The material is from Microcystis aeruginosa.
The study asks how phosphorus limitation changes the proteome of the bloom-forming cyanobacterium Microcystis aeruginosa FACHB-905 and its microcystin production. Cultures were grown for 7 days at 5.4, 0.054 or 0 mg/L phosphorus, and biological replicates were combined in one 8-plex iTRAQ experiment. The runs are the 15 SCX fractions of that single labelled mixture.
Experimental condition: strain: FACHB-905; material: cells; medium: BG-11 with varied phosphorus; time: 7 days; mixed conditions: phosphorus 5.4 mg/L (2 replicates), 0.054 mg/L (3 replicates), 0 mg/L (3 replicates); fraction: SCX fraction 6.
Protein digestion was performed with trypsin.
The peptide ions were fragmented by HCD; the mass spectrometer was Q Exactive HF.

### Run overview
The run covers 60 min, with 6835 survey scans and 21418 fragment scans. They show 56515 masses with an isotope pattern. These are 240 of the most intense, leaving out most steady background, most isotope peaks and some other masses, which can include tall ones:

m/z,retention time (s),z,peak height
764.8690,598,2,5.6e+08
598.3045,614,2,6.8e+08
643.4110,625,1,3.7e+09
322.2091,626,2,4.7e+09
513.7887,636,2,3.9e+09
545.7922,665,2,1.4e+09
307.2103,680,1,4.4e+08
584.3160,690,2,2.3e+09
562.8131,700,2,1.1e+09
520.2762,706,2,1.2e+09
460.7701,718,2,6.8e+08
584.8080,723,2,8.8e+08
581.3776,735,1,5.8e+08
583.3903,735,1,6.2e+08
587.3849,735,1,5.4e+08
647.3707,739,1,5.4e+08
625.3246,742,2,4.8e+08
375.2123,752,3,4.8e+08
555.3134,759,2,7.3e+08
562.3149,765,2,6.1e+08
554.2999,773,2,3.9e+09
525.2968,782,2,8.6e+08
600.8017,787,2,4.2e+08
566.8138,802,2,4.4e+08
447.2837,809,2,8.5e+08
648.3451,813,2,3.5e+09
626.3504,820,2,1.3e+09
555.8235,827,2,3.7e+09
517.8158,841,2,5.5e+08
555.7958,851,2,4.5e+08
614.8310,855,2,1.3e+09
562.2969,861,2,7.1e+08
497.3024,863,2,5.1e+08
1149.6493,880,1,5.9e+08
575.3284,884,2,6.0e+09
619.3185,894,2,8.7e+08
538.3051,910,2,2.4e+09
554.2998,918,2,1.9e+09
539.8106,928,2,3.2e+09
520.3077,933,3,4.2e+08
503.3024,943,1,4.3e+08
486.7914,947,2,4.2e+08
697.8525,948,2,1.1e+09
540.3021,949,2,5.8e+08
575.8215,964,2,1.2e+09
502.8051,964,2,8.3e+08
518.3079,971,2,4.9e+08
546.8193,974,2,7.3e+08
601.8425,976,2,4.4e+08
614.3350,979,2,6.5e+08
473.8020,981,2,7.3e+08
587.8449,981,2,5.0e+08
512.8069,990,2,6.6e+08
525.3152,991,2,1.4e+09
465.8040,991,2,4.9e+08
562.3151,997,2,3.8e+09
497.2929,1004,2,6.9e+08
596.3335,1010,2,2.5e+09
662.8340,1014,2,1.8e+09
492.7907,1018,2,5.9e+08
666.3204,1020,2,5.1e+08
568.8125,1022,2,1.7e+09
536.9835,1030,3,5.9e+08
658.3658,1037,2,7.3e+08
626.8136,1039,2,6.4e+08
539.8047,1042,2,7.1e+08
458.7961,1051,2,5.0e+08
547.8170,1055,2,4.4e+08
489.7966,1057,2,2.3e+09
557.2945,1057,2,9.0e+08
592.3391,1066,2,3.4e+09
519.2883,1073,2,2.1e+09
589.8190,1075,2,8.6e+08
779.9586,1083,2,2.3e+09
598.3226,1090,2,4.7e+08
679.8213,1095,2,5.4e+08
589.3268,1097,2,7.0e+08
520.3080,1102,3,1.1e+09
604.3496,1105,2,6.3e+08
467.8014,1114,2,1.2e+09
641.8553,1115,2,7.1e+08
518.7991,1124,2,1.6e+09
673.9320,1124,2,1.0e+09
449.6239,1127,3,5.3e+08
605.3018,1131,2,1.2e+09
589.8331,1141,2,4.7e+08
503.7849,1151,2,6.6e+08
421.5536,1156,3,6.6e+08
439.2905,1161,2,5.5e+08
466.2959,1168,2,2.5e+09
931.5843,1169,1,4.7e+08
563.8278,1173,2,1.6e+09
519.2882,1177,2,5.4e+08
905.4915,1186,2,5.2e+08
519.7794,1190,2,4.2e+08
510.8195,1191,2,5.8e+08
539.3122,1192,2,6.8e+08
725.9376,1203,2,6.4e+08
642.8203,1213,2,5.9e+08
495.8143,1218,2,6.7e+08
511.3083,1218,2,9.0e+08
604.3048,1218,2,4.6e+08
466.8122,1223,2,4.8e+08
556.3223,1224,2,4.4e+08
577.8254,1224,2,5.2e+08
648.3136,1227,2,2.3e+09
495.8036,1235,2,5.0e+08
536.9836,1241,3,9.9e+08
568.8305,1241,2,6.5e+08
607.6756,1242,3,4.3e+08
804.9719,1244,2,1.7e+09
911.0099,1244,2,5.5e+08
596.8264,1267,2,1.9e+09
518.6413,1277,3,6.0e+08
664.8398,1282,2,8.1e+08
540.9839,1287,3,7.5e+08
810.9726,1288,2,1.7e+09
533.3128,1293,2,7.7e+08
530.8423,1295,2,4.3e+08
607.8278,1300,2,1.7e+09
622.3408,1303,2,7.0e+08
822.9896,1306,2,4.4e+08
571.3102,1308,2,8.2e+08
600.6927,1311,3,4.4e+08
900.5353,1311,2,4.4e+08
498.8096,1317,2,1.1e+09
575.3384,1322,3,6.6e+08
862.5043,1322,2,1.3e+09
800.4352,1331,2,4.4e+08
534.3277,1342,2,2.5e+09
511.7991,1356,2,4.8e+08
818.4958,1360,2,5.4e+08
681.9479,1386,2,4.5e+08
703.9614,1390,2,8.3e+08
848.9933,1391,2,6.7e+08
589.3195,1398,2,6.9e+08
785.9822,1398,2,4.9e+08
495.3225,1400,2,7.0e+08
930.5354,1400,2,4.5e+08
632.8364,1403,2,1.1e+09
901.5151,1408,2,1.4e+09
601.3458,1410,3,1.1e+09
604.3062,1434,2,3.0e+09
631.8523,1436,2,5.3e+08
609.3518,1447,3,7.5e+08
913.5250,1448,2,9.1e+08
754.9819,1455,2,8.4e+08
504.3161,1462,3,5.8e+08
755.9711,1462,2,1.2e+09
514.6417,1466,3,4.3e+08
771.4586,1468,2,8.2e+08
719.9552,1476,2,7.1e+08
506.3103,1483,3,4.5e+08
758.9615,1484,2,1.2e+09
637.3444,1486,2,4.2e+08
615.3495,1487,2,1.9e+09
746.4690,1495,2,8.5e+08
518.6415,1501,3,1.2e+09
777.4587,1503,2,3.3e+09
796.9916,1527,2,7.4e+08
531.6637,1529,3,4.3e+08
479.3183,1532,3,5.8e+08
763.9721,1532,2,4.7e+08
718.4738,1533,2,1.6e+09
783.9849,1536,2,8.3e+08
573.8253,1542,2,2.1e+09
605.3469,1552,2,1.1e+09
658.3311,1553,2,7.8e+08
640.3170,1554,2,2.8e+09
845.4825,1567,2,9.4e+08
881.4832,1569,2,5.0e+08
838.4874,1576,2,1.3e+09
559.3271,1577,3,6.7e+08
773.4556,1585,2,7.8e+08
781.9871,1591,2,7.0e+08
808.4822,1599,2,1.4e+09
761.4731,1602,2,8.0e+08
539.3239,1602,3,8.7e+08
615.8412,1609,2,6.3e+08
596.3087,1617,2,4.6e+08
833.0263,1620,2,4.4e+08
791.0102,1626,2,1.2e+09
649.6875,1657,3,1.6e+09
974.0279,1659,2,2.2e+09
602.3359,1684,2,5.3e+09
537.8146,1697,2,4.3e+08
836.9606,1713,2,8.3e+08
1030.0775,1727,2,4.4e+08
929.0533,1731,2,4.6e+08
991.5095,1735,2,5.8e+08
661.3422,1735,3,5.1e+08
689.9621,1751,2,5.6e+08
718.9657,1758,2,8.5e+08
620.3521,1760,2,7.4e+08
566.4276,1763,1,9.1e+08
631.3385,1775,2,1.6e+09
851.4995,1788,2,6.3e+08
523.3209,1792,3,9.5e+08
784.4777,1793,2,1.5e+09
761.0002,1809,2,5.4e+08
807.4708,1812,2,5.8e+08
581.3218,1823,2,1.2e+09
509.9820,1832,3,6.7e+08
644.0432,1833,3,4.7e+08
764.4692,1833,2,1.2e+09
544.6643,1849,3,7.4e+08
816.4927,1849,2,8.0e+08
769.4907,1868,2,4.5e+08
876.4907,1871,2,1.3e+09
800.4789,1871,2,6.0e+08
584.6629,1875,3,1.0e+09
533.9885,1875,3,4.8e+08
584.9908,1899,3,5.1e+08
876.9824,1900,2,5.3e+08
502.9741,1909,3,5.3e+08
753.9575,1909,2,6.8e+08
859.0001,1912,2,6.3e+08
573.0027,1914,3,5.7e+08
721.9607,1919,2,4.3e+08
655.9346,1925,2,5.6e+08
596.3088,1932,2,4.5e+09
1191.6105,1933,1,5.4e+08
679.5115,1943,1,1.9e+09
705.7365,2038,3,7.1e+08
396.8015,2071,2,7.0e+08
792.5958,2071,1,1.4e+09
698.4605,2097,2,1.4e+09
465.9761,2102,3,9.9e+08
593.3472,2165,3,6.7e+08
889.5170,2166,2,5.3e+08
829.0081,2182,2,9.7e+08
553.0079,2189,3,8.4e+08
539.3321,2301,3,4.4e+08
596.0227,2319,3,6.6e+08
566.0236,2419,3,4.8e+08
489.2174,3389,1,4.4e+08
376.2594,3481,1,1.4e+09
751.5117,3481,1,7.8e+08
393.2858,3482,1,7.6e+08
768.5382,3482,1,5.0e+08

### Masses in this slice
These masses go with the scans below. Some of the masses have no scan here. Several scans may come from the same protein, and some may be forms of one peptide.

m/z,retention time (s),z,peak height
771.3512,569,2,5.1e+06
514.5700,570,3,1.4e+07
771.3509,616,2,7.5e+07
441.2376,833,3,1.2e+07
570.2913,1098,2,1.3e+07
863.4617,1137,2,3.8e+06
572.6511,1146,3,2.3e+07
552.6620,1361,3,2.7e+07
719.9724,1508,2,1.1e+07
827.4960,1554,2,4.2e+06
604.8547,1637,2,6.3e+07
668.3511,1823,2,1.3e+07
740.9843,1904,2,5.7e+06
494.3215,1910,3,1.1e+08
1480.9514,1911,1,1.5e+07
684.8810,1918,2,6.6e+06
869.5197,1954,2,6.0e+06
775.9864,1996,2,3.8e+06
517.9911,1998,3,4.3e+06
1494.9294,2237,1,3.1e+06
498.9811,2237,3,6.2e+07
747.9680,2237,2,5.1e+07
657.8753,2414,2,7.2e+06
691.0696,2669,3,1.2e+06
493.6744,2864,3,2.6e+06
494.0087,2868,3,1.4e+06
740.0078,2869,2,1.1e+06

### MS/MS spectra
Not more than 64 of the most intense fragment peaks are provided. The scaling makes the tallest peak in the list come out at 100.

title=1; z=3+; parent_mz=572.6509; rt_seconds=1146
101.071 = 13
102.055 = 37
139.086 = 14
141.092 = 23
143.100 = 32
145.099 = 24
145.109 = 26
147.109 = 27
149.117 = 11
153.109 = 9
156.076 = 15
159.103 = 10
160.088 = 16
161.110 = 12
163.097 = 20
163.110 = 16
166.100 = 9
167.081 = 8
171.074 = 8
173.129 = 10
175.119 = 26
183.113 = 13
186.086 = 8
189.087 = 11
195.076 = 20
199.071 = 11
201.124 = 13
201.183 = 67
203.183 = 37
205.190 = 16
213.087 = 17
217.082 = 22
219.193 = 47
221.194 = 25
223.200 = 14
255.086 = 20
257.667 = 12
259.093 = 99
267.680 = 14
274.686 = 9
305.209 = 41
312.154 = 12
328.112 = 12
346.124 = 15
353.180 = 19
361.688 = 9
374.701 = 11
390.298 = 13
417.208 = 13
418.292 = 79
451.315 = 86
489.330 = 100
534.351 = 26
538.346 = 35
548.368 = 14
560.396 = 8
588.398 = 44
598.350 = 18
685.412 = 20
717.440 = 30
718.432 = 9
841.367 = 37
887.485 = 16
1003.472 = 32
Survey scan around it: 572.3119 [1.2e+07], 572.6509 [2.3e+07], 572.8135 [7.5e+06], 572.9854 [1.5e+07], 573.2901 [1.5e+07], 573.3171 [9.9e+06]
Peak identities: y1 = 451.315, y2 = 598.350, b1 = 418.292, b2 = 489.330, b3 = 588.398, b4 = 717.440, y2-CH4SO = 534.351, a1 = 390.298, int. ETD-H2O = 328.112, int. ETD = 346.124, imm Q = 101.071, imm E = 102.055, whole tag = 305.209
Top candidate: [iTRAQ8plex]-IAVETDGQM[Oxidation]K[iTRAQ8plex]
Posterior probability: 75%
Other candidates: none
From: NADH-dependent glutamate synthase large subunit (gltB, B0JQB9), if the peptide is right

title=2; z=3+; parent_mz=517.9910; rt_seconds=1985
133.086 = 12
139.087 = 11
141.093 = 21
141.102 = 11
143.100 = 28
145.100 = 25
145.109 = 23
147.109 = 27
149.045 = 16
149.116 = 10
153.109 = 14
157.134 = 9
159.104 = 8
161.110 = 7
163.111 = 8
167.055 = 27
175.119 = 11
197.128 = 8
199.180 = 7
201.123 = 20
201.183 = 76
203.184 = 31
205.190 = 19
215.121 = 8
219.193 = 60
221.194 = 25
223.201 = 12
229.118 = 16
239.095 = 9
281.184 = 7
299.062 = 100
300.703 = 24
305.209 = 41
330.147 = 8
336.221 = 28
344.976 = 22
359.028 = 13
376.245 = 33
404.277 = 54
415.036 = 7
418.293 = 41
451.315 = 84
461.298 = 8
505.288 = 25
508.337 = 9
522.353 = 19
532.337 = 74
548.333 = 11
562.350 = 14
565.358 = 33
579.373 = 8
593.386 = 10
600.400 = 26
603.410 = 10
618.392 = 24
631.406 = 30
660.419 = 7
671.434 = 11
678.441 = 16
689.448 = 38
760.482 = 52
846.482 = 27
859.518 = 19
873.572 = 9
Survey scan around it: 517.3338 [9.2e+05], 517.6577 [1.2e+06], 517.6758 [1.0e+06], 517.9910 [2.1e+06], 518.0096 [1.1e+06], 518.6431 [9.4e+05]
Peak identities: y1 = 451.315, y2 = 579.373, b1 = 418.293, b2 = 532.337, b3 = 631.406, b5 = 859.518, y2-NH3 = 562.350, a3 = 603.410, whole tag = 305.209
Top candidate: [iTRAQ8plex]-LNVLDLQK[iTRAQ8plex] as its M+1 isotope
Posterior probability: 98%
Other candidates: none
From: 1,4-dihydroxy-2-naphthoyl-CoA synthase (menB, B0JUG0)

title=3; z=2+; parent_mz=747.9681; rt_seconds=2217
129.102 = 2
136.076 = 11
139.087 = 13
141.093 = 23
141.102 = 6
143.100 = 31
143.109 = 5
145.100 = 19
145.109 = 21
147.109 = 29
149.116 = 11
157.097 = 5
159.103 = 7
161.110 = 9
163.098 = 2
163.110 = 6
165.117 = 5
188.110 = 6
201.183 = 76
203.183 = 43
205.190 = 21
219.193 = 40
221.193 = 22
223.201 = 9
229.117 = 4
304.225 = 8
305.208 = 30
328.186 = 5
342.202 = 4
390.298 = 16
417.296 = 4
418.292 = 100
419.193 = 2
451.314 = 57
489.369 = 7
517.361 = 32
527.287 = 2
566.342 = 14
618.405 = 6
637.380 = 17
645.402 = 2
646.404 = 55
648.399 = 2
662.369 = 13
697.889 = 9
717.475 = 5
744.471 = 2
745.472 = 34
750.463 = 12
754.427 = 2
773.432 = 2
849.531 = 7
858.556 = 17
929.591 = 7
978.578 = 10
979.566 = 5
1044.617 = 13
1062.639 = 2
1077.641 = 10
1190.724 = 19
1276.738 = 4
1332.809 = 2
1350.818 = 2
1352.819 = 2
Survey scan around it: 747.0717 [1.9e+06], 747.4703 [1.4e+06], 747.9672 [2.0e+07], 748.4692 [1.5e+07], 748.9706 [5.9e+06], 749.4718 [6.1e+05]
Peak identities: y1 = 451.314, y2 = 566.342, y3 = 637.380, y4 = 750.463, y5 = 849.531, y6 = 978.578, y7 = 1077.641, b1 = 418.292, b2 = 517.361, b3 = 646.404, b4 = 745.472, b5 = 858.556, b6 = 929.591, b7 = 1044.617, a1 = 390.298, a2 = 489.369, a3 = 618.405, a4 = 717.475, int. VE = 229.117, int. VEV = 328.186, int. EVL = 342.202, whole tag = 305.208
Top candidate: [iTRAQ8plex]-LVEVLADK[iTRAQ8plex]
Posterior probability: 99%
Other candidates: none
From: 6-phosphogluconolactonase (pgl, B0JSQ3)

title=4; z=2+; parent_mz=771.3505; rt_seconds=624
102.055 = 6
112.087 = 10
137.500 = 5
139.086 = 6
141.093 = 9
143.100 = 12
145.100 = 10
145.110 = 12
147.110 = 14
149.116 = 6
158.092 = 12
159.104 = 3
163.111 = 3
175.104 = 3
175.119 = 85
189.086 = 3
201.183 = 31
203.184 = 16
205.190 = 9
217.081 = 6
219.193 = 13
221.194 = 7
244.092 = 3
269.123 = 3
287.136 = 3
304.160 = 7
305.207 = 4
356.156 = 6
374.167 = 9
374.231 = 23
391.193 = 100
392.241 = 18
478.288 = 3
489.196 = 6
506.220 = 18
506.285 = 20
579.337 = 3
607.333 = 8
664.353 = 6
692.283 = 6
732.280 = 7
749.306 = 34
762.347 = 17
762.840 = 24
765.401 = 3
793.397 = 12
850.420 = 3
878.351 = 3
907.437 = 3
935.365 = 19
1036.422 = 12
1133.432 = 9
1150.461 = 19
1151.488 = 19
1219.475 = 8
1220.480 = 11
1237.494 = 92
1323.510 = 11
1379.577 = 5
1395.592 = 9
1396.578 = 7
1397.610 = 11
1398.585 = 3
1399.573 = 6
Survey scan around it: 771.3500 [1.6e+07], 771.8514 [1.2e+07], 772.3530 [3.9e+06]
Peak identities: y1 = 175.119, y2 = 304.160, y3 = 391.193, y4 = 506.220, y6 = 692.283, y7 = 749.306, y8 = 878.351, y9 = 935.365, y10 = 1036.422, y11 = 1150.461, b1 = 392.241, b2 = 506.285, b3 = 607.333, b4 = 664.353, b5 = 793.397, b6 = 850.420, b7 = 907.437, y1-NH3 = 158.092, y2-NH3 = 287.136, y3-NH3 = 374.167, y4-NH3 = 489.196, y7-NH3 = 732.280, y11-NH3 = 1133.432, a2 = 478.288, a3 = 579.337, a5 = 765.401, precursor-H2O++ = 762.347, precursor-NH3++ = 762.840, int. SE-CO = 189.086, int. SE = 217.081, int. GEG = 244.092, imm E = 102.055, imm R-NH3 = 112.087
Top candidate: [iTRAQ8plex]-SNTGEGGEDSER
Posterior probability: 99%
Other candidates: none
From: NADH-dependent glutamate synthase large subunit (gltB, B0JQB9)

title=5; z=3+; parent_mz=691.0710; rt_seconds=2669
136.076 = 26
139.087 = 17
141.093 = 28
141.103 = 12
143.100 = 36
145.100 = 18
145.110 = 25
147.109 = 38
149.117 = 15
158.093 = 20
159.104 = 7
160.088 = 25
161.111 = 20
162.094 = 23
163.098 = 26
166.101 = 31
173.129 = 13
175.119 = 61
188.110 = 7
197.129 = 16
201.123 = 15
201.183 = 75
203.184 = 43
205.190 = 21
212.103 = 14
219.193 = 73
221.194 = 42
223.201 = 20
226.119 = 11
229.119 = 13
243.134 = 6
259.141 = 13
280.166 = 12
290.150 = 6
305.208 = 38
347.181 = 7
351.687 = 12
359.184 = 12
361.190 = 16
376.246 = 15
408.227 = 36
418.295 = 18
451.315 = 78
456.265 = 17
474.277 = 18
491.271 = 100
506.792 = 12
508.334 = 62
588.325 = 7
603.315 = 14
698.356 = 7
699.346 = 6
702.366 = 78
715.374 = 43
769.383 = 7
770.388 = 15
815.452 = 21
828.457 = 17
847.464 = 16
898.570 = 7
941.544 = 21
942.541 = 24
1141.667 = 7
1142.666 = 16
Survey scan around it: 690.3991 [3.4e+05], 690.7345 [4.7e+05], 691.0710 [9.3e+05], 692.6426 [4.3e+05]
Peak identities: y1 = 175.119, y2 = 290.150, y6 = 715.374, y7 = 828.457, y8 = 941.544, y10 = 1141.667, y15++ = 847.464, b1 = 376.246, b2 = 491.271, b3 = 588.325, b4 = 702.366, b5 = 815.452, y1-NH3 = 158.093, y6-NH3 = 698.356, y8 iso1 = 942.541, y10 iso1 = 1142.666
Top candidate: [iTRAQ8plex]-ADPNLLTVILPQSLDR as its M+2 isotope
Posterior probability: 99%
Other candidates: none
From: DNA recombination-mediator protein A (MAE_50390, B0JWX4)

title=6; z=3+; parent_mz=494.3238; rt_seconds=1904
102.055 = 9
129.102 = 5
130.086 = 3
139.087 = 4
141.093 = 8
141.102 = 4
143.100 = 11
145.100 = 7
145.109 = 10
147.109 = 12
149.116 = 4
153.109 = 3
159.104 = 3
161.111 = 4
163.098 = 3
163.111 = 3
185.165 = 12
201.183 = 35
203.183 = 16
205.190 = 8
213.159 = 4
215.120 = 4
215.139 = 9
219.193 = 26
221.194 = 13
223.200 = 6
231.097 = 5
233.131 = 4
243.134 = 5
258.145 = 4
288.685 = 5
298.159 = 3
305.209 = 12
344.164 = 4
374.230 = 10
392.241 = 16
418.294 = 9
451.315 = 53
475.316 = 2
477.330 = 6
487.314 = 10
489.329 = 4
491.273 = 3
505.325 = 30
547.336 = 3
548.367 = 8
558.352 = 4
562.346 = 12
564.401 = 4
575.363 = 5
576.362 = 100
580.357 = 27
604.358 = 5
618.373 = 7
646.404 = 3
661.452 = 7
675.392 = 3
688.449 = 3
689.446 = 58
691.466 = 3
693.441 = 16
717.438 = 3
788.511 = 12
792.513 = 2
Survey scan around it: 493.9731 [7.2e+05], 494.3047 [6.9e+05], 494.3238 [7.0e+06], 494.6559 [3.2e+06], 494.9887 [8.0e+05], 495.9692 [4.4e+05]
Peak identities: y1 = 451.315, y2 = 580.357, y3 = 693.441, y4 = 792.513, b1 = 392.241, b2 = 505.325, b3 = 576.362, b4 = 689.446, b5 = 788.511, y2-H2O = 562.346, b2-H2O = 487.314, b3-H2O = 558.352, a2 = 477.330, a3 = 548.367, a4 = 661.452, int. LV-CO = 185.165, int. LV = 213.159, int. LE-CO = 215.139, int. LE = 243.134, imm E = 102.055, whole tag = 305.209
Top candidate: [iTRAQ8plex]-SLALVLEK[iTRAQ8plex]
Posterior probability: 99%
Other candidates: none
From: 6-phosphogluconolactonase (pgl, B0JSQ3)

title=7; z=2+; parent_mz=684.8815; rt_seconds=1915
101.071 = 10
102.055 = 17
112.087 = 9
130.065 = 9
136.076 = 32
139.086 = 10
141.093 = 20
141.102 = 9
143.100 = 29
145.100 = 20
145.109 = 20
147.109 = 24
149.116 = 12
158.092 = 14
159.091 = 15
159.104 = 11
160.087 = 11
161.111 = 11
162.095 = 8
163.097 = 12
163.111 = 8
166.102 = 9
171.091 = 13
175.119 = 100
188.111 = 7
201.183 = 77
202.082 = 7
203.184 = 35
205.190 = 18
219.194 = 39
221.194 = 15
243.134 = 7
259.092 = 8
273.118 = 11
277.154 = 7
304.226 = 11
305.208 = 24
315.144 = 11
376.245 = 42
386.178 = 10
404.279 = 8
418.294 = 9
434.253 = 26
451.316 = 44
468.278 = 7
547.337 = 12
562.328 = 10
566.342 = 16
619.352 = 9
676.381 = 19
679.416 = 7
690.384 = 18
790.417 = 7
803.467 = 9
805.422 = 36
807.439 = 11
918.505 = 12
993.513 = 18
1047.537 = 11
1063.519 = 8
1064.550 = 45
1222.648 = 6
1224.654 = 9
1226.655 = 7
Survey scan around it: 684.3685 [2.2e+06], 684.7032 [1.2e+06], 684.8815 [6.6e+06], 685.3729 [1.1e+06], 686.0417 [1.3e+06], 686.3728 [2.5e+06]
Peak identities: y1 = 175.119, y6 = 807.439, y7 = 993.513, b1 = 376.245, b2 = 562.328, b3 = 690.384, b4 = 803.467, y1-NH3 = 158.092, y2-NH3 = 273.118, y6-NH3 = 790.417, precursor-NH3++ = 676.381, imm Q = 101.071, imm R-NH3 = 112.087, imm Y = 136.076, imm W = 159.091
Top candidate: [iTRAQ8plex]-AWQIYIDR
Posterior probability: 70%
Other candidates: none
From: Glycoside hydrolase family 57 (MAE_60760, B0JK44), if the peptide is right

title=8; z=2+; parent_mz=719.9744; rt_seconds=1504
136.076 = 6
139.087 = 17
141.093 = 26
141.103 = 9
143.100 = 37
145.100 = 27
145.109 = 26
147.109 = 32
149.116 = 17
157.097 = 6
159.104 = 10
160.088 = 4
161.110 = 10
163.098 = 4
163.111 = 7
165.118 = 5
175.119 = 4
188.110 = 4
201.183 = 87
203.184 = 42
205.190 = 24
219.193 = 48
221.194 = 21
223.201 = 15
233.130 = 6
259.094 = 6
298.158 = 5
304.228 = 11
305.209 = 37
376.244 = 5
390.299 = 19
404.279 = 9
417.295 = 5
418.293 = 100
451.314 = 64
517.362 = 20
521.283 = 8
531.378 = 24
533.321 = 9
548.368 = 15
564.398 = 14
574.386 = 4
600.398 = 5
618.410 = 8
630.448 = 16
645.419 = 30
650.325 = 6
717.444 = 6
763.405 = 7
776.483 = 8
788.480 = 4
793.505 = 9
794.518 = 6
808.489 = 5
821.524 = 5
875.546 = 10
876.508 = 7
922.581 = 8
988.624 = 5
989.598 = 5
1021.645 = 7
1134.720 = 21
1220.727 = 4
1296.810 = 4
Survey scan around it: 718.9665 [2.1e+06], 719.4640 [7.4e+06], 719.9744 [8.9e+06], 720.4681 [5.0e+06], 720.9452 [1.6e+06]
Peak identities: y1 = 451.314, y2 = 548.368, y3 = 645.419, y4 = 808.489, b1 = 418.293, b2 = 531.378, b3 = 630.448, b4 = 793.505, a1 = 390.299, imm Y = 136.076, whole tag = 305.209
Top candidate: [iTRAQ8plex]-IIVYPPK[iTRAQ8plex] as its M+1 isotope
Posterior probability: 90%
Other candidates: none
From: NADH-dependent glutamate synthase large subunit (gltB, B0JQB9)

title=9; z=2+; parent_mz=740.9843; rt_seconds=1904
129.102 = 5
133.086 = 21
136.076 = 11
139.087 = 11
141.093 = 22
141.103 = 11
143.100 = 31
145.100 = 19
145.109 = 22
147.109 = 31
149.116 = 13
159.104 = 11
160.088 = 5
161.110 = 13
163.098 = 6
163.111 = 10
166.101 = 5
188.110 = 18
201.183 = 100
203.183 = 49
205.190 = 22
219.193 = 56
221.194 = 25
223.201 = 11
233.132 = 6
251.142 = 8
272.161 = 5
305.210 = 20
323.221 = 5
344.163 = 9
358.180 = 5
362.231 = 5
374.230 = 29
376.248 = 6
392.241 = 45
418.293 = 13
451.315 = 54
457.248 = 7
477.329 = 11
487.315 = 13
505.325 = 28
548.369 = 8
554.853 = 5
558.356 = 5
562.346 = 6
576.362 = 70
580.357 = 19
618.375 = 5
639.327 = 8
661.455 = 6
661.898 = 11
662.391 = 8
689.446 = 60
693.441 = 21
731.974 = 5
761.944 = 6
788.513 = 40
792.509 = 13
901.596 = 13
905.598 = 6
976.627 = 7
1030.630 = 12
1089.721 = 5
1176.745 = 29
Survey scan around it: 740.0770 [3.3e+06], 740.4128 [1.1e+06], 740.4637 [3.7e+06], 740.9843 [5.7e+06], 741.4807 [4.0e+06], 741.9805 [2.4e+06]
Same neutral mass as scan 6, at another charge and at about the same time. Shared peaks include that scan's b2, b3, b4, b5, y1, y2, y3 and y4.
Peak identities: y1 = 451.315, y2 = 580.357, y3 = 693.441, y4 = 792.509, y5 = 905.598, y6 = 976.627, y7 = 1089.721, b1 = 392.241, b2 = 505.325, b3 = 576.362, b4 = 689.446, b5 = 788.513, b6 = 901.596, b7 = 1030.630, y2-H2O = 562.346, b2-H2O = 487.315, b3-H2O = 558.356, a2 = 477.329, a3 = 548.369, a4 = 661.455, precursor-H2O++ = 731.974, whole tag = 305.210
Top candidate: [iTRAQ8plex]-SLALVLEK[iTRAQ8plex]
Posterior probability: 90%
Other candidates: none
From: 6-phosphogluconolactonase (pgl, B0JSQ3)

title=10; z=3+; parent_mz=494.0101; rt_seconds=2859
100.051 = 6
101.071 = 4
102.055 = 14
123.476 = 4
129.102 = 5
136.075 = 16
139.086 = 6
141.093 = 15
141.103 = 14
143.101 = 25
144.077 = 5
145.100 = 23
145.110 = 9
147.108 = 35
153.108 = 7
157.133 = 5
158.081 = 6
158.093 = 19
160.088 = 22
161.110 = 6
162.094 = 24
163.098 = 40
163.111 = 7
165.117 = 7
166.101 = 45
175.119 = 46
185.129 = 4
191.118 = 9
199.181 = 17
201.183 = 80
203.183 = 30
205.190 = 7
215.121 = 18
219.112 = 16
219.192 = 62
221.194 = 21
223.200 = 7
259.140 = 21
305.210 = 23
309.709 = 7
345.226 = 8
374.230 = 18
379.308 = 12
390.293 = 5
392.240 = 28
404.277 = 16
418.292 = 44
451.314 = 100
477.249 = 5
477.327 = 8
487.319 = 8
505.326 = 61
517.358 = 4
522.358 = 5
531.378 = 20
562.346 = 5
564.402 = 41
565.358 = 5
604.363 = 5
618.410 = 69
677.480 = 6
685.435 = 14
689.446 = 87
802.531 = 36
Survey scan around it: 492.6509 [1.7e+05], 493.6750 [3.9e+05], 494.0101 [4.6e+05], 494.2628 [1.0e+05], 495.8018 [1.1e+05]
Peak identities: y1 = 451.314, y2 = 564.402, y3 = 677.480, b1 = 392.240, b2 = 505.326, b3 = 618.410, b4 = 689.446, b5 = 802.531, b2-H2O = 487.319, a2 = 477.327, whole tag = 305.210
Top candidate: [iTRAQ8plex]-SILALLLK[iTRAQ8plex] as its M+1 isotope
Posterior probability: 99%
Other candidates: none
From: McyE protein (mcyE, B0JPV9)

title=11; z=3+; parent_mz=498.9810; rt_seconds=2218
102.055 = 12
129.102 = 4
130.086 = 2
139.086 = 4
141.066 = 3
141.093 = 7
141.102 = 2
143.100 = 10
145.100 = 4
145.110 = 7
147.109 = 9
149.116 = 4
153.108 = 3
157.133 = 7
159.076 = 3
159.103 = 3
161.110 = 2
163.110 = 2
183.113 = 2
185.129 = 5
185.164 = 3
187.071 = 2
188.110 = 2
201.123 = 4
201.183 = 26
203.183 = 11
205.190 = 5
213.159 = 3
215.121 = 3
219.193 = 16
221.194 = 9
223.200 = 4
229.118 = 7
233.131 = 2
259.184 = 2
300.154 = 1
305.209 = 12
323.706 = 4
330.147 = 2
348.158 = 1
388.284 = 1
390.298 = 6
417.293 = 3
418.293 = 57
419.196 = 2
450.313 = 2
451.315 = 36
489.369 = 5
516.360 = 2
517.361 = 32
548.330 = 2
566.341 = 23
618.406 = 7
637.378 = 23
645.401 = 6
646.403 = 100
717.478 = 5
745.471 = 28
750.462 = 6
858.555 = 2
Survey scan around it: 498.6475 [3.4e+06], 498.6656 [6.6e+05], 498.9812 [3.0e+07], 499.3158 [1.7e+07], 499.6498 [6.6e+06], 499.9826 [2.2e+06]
Same neutral mass as scan 3, in a different charge state and at about the same time. Recurring here: scan 3's b2, b3, b4, b5, y1, y2, y3 and y4.
Peak identities: y1 = 451.315, y2 = 566.341, y3 = 637.378, y4 = 750.462, b1 = 418.293, b2 = 517.361, b3 = 646.403, b4 = 745.471, b5 = 858.555, y2-H2O = 548.330, a1 = 390.298, a2 = 489.369, a3 = 618.406, a4 = 717.478, int. LA-CO = 157.133, int. AD-CO = 159.076, int. LA = 185.129, int. VL-CO = 185.164, int. AD = 187.071, int. VE-CO = 201.123, int. VL = 213.159, int. VE = 229.118, int. LAD = 300.154, imm E = 102.055, whole tag = 305.209
Top candidate: [iTRAQ8plex]-LVEVLADK[iTRAQ8plex]
Posterior probability: 99%
Other candidates: none
From: 6-phosphogluconolactonase (pgl, B0JSQ3)

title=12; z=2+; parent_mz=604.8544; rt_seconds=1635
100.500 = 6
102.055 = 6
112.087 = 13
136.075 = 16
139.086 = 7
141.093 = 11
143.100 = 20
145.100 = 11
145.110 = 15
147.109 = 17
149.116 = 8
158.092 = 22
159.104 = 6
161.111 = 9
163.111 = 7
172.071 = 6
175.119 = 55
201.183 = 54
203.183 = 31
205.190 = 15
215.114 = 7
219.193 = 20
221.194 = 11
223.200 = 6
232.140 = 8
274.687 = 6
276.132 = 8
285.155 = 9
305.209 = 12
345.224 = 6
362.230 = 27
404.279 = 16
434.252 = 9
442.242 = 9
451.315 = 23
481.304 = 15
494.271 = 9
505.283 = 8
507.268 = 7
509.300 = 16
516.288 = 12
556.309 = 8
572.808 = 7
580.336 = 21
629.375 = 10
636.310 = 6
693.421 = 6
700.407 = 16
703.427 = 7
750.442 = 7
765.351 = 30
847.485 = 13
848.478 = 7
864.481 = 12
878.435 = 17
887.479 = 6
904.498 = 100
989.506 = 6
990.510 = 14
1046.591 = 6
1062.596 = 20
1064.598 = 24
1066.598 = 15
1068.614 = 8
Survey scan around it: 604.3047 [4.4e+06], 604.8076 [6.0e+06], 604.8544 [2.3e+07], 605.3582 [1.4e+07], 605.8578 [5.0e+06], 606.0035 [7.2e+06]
Peak identities: y1 = 175.119, y2 = 232.140, y3 = 345.224, y5 = 516.288, y6 = 629.375, y7 = 700.407, y8 = 847.485, b1 = 362.230, b2 = 509.300, b3 = 580.336, b4 = 693.421, b5 = 750.442, b6 = 864.481, y1-NH3 = 158.092, y2-NH3 = 215.114, y4-NH3 = 442.242, a2 = 481.304, int. LGN = 285.155, imm R-NH3 = 112.087, whole tag = 305.209
Top candidate: [iTRAQ8plex]-GFALGNLGR
Posterior probability: 99%
Other candidates: none
From: a variant or close relative of Tetratricopeptide TPR_2 (MAE_58050, B0JIR9)

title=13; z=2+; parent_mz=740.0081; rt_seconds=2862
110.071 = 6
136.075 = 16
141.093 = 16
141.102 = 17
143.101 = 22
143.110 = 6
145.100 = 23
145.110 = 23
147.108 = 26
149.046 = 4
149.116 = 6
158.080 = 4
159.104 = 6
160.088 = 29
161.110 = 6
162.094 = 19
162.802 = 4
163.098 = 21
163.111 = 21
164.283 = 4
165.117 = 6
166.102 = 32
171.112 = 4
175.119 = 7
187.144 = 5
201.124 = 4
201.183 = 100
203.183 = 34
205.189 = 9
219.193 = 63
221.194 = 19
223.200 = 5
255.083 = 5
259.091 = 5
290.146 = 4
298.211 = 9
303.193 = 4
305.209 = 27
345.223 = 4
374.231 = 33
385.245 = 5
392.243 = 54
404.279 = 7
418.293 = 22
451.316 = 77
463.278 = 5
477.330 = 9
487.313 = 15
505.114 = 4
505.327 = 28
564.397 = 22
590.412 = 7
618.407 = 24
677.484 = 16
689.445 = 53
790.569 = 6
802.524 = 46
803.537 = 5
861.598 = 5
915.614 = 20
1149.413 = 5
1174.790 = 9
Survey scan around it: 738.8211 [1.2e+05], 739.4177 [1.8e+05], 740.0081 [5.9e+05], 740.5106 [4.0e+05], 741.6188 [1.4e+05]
Peak identities: y1 = 451.316, y2 = 564.397, y3 = 677.484, y4 = 790.569, y5 = 861.598, b1 = 392.243, b2 = 505.327, b3 = 618.407, b4 = 689.445, b5 = 802.524, b6 = 915.614, b2-H2O = 487.313, a2 = 477.330, a3 = 590.412, int. ILA = 298.211, whole tag = 305.209
Top candidate: [iTRAQ8plex]-SILALLLK[iTRAQ8plex]
Posterior probability: 95%
Other candidates: none
From: McyE protein (mcyE, B0JPV9)

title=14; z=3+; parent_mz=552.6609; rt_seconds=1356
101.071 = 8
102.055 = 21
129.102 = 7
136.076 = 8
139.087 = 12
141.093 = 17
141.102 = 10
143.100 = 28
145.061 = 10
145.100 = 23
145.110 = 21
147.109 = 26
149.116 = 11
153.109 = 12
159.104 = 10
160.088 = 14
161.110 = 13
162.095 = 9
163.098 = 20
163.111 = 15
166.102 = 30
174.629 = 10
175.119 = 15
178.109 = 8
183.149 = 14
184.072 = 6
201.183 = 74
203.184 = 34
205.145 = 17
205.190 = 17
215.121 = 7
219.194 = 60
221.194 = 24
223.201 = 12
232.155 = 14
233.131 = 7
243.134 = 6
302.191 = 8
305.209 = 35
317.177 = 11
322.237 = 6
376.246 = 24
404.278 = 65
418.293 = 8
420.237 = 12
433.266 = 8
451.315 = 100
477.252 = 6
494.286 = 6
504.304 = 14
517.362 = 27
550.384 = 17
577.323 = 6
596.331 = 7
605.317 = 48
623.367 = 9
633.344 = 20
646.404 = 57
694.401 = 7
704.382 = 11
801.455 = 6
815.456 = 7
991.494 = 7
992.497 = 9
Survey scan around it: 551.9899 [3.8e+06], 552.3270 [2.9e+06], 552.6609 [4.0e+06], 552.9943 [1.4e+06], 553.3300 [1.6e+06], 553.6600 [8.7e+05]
Peak identities: y1 = 451.315, y2 = 550.384, b1 = 376.246, b2 = 504.304, b3 = 633.344, b4 = 704.382, b7 = 991.494, imm Q = 101.071, imm E = 102.055, whole tag = 305.209, b7 iso1 = 992.497
Top candidate: [iTRAQ8plex]-AQEAATDLVK[iTRAQ8plex] as its M+2 isotope
Posterior probability: 99%
Other candidates: none
From: Glycoside hydrolase family 57 (MAE_60760, B0JK44)

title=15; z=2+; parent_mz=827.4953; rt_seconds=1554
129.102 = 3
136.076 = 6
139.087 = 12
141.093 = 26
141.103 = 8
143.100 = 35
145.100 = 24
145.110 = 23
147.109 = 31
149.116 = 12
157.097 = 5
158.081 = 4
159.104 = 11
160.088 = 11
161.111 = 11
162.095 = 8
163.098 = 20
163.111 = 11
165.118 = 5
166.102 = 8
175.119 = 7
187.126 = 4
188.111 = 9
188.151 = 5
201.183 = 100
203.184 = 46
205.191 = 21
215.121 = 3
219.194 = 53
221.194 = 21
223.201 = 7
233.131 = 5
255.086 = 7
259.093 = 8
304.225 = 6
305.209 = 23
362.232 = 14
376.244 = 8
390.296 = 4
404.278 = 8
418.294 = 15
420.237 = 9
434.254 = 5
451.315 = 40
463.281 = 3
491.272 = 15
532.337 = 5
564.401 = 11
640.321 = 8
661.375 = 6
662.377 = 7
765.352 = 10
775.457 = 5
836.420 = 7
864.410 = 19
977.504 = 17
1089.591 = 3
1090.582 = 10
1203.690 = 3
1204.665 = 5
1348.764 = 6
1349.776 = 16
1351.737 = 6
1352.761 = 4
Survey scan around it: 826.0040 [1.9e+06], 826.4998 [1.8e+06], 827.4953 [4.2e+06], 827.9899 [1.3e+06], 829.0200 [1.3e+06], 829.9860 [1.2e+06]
Peak identities: y1 = 451.315, y2 = 564.401, b1 = 362.232, b2 = 491.272, b5 = 765.352, b6 = 864.410, b7 = 977.504, b8 = 1090.582, b9 = 1203.690, a2 = 463.281, a6 = 836.420, whole tag = 305.209
Top candidate: [iTRAQ8plex]-GEGC[Carbamidomethyl]GVLILK[iTRAQ8plex]
Posterior probability: 99%
Other candidates: none
From: McyE protein (mcyE, B0JPV9)

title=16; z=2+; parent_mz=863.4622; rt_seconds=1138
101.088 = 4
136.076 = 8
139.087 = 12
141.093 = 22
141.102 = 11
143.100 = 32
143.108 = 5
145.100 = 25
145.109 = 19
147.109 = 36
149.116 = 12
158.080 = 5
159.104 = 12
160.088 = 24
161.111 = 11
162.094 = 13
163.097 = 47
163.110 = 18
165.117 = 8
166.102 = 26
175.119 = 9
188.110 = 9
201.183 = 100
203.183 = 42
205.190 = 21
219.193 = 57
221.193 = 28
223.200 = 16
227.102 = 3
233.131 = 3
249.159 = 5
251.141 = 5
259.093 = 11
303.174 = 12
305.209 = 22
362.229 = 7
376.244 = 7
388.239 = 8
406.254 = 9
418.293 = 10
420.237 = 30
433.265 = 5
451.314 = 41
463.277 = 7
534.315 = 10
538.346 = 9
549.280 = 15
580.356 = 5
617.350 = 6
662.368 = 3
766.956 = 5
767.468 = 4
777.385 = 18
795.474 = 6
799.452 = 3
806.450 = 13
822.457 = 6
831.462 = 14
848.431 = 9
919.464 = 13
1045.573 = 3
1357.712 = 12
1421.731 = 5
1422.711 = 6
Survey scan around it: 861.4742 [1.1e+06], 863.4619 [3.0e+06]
Peak identities: y1 = 451.314, y2 = 538.346, y5 = 795.474, y7 = 1045.573, b1 = 406.254, b2 = 463.277, b3 = 534.315, b4-CH4SO = 617.350, precursor-CH4SO++ = 831.462, imm Y = 136.076, whole tag = 305.209
Top candidate: [iTRAQ8plex]-TGAM[Oxidation]SYGSISK[iTRAQ8plex]
Posterior probability: 90%
Other candidates: none
From: NADH-dependent glutamate synthase large subunit (gltB, B0JQB9)

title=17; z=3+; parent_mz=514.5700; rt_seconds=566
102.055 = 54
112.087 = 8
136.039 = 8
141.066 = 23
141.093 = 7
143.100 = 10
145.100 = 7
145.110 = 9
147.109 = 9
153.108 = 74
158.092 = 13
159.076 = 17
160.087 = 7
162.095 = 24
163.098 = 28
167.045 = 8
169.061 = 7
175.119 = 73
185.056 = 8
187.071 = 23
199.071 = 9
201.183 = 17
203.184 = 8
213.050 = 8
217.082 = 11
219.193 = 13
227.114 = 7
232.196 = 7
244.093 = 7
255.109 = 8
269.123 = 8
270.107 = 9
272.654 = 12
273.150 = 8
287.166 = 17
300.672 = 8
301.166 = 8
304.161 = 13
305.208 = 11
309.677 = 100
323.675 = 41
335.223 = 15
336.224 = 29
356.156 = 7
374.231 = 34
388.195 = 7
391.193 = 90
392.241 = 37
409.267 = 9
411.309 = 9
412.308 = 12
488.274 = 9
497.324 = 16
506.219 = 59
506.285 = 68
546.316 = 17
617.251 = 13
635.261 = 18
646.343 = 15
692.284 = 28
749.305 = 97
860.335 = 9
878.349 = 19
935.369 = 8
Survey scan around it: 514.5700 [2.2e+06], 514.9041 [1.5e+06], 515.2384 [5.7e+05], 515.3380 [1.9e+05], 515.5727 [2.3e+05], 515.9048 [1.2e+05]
The same neutral mass as scan 4, at another charge. Recurring here: scan 4's y1, y2, y3, y4, y6, y7, y8 and y9.
Peak identities: y1 = 175.119, y2 = 304.161, y3 = 391.193, y4 = 506.219, y5 = 635.261, y6 = 692.284, y7 = 749.305, y8 = 878.349, y9 = 935.369, b1 = 392.241, b2 = 506.285, y1-NH3 = 158.092, y5-H2O = 617.251, y8-H2O = 860.335, b2-H2O = 488.274, b4-H2O = 646.343, int. TG-H2O = 141.066, int. TG = 159.076, int. GE-H2O = 169.061, int. GE = 187.071, int. SE-H2O = 199.071, int. SE = 217.082, int. GEG = 244.093, imm E = 102.055, imm R-NH3 = 112.087
Top candidate: [iTRAQ8plex]-SNTGEGGEDSER
Posterior probability: 99%
Other candidates: none
From: NADH-dependent glutamate synthase large subunit (gltB, B0JQB9)

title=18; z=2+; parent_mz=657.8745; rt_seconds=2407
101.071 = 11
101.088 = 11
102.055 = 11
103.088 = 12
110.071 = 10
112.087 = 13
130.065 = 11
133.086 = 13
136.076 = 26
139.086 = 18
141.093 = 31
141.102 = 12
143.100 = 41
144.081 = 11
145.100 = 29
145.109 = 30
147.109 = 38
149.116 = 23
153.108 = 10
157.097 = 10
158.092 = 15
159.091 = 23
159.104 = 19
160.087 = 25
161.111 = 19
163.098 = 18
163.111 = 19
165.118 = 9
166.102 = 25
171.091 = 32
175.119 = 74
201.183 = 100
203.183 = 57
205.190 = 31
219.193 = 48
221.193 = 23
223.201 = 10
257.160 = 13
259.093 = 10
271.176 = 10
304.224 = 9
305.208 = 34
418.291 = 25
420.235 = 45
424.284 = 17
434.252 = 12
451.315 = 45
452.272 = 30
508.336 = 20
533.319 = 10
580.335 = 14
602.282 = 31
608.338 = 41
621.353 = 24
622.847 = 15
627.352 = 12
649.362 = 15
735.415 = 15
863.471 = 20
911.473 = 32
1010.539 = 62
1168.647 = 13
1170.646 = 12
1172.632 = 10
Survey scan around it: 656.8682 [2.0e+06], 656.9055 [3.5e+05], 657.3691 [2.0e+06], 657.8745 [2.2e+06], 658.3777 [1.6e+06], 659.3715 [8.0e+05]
Peak identities: no ion series assigned
Top candidate: not identified

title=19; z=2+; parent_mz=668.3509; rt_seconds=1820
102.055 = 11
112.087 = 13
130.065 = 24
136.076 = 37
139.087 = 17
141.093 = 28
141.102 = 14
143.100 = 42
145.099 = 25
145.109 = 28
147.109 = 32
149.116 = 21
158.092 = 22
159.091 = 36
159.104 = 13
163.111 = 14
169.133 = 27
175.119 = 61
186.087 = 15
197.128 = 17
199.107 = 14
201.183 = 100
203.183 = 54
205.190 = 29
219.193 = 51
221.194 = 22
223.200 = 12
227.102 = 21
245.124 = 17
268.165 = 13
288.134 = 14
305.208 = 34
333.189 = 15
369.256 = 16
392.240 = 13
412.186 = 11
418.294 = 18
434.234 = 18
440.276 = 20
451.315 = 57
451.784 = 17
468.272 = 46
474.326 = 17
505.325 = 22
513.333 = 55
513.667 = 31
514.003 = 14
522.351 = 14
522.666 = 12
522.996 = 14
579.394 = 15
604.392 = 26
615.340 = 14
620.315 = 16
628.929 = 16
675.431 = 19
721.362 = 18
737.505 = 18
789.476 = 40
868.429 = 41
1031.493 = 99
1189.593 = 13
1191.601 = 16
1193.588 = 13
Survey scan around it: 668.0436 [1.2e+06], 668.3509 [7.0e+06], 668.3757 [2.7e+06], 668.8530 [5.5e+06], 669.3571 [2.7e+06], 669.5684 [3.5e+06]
Peak identities: y1 = 175.119, y3 = 333.189, y4 = 434.234, y5 = 620.315, y6 = 721.362, y7 = 868.429, b1 = 468.272, b2 = 615.340, y1-NH3 = 158.092, y2-NH3 = 245.124, a1 = 440.276, imm R-NH3 = 112.087, imm Y = 136.076, imm W = 159.091
Top candidate: [iTRAQ8plex]-YFTWTASR
Posterior probability: 90%
Other candidates: none
From: NADH-dependent glutamate synthase large subunit (gltB, B0JQB9)

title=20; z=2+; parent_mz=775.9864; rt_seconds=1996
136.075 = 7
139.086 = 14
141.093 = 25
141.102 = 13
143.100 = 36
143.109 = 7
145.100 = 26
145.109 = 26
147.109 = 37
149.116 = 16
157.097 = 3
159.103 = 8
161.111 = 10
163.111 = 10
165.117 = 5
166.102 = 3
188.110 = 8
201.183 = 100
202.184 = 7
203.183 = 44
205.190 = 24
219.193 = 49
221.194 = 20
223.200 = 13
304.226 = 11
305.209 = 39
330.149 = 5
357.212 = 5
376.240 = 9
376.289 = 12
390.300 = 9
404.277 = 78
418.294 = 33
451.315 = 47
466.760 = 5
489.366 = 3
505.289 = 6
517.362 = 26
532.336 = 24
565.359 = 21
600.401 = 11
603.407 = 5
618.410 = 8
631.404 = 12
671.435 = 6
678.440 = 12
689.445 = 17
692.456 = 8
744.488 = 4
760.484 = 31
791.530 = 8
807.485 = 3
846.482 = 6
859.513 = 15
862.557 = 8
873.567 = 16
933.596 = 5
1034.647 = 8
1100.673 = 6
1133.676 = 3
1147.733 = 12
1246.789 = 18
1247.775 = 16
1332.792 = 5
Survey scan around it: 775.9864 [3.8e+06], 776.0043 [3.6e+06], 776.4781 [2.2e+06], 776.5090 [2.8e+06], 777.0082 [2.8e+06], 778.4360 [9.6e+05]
Peak identities: y1 = 451.315, y3 = 692.456, y4 = 807.485, y7 = 1133.676, b1 = 418.294, b2 = 532.336, b3 = 631.404, b4 = 744.488, b5 = 859.513, a1 = 390.300, a3 = 603.407, whole tag = 305.209
Top candidate: [iTRAQ8plex]-LNVLDLQK[iTRAQ8plex]
Posterior probability: 99%
Other candidates: none
From: 1,4-dihydroxy-2-naphthoyl-CoA synthase (menB, B0JUG0)

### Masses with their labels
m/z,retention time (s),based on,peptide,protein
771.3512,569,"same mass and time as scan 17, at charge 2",[iTRAQ8plex]-SNTGEGGEDSER,gltB
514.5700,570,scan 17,[iTRAQ8plex]-SNTGEGGEDSER,gltB
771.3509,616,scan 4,[iTRAQ8plex]-SNTGEGGEDSER,gltB
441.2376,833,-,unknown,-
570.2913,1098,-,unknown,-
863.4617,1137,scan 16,[iTRAQ8plex]-TGAM[Oxidation]SYGSISK[iTRAQ8plex],gltB
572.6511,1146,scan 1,[iTRAQ8plex]-IAVETDGQM[Oxidation]K[iTRAQ8plex] (uncertain),"gltB, if the peptide is right"
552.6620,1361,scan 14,[iTRAQ8plex]-AQEAATDLVK[iTRAQ8plex] as its M+2 isotope,Glycoside hydrolase family 57 (B0JK44)
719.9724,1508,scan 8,[iTRAQ8plex]-IIVYPPK[iTRAQ8plex] as its M+1 isotope,gltB
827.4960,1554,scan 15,[iTRAQ8plex]-GEGC[Carbamidomethyl]GVLILK[iTRAQ8plex],mcyE
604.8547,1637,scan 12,[iTRAQ8plex]-GFALGNLGR,a variant or close relative of Tetratricopeptide TPR_2 (B0JIR9)
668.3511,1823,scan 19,[iTRAQ8plex]-YFTWTASR,gltB
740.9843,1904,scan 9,[iTRAQ8plex]-SLALVLEK[iTRAQ8plex],pgl
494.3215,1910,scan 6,[iTRAQ8plex]-SLALVLEK[iTRAQ8plex],pgl
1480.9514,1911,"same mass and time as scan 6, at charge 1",[iTRAQ8plex]-SLALVLEK[iTRAQ8plex],pgl
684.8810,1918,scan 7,[iTRAQ8plex]-AWQIYIDR (uncertain),"Glycoside hydrolase family 57 (B0JK44), if the peptide is right"
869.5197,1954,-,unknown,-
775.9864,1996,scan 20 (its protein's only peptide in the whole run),[iTRAQ8plex]-LNVLDLQK[iTRAQ8plex],menB (rests on one peptide)
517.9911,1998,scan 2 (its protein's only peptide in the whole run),[iTRAQ8plex]-LNVLDLQK[iTRAQ8plex] as its M+1 isotope,menB (rests on one peptide)
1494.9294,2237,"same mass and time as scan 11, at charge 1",[iTRAQ8plex]-LVEVLADK[iTRAQ8plex],pgl
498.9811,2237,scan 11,[iTRAQ8plex]-LVEVLADK[iTRAQ8plex],pgl
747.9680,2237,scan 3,[iTRAQ8plex]-LVEVLADK[iTRAQ8plex],pgl
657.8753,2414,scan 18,unknown,-
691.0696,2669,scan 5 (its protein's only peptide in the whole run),[iTRAQ8plex]-ADPNLLTVILPQSLDR as its M+2 isotope,DNA recombination-mediator protein A (B0JWX4) (rests on one peptide)
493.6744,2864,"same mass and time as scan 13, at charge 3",[iTRAQ8plex]-SILALLLK[iTRAQ8plex],mcyE
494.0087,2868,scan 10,[iTRAQ8plex]-SILALLLK[iTRAQ8plex] as its M+1 isotope,mcyE
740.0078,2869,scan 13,[iTRAQ8plex]-SILALLLK[iTRAQ8plex],mcyE

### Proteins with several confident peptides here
- Scans 3, 6, 9 and 11: 2 peptides of 6-phosphogluconolactonase (pgl, B0JSQ3). These scans cover residues 4-11 and 18-25 of its 240 residues.
- Scans 4, 8, 16, 17 and 19: 4 peptides of NADH-dependent glutamate synthase large subunit (gltB, B0JQB9). These scans cover residues 756-763, 877-887, 904-915 and 1330-1336 of its 1524 residues. Scan 1 may belong here too.
- Scans 10, 13 and 15: 2 peptides of McyE protein (mcyE, B0JPV9). These scans cover residues 270-279 and 946-953 of its 3487 residues.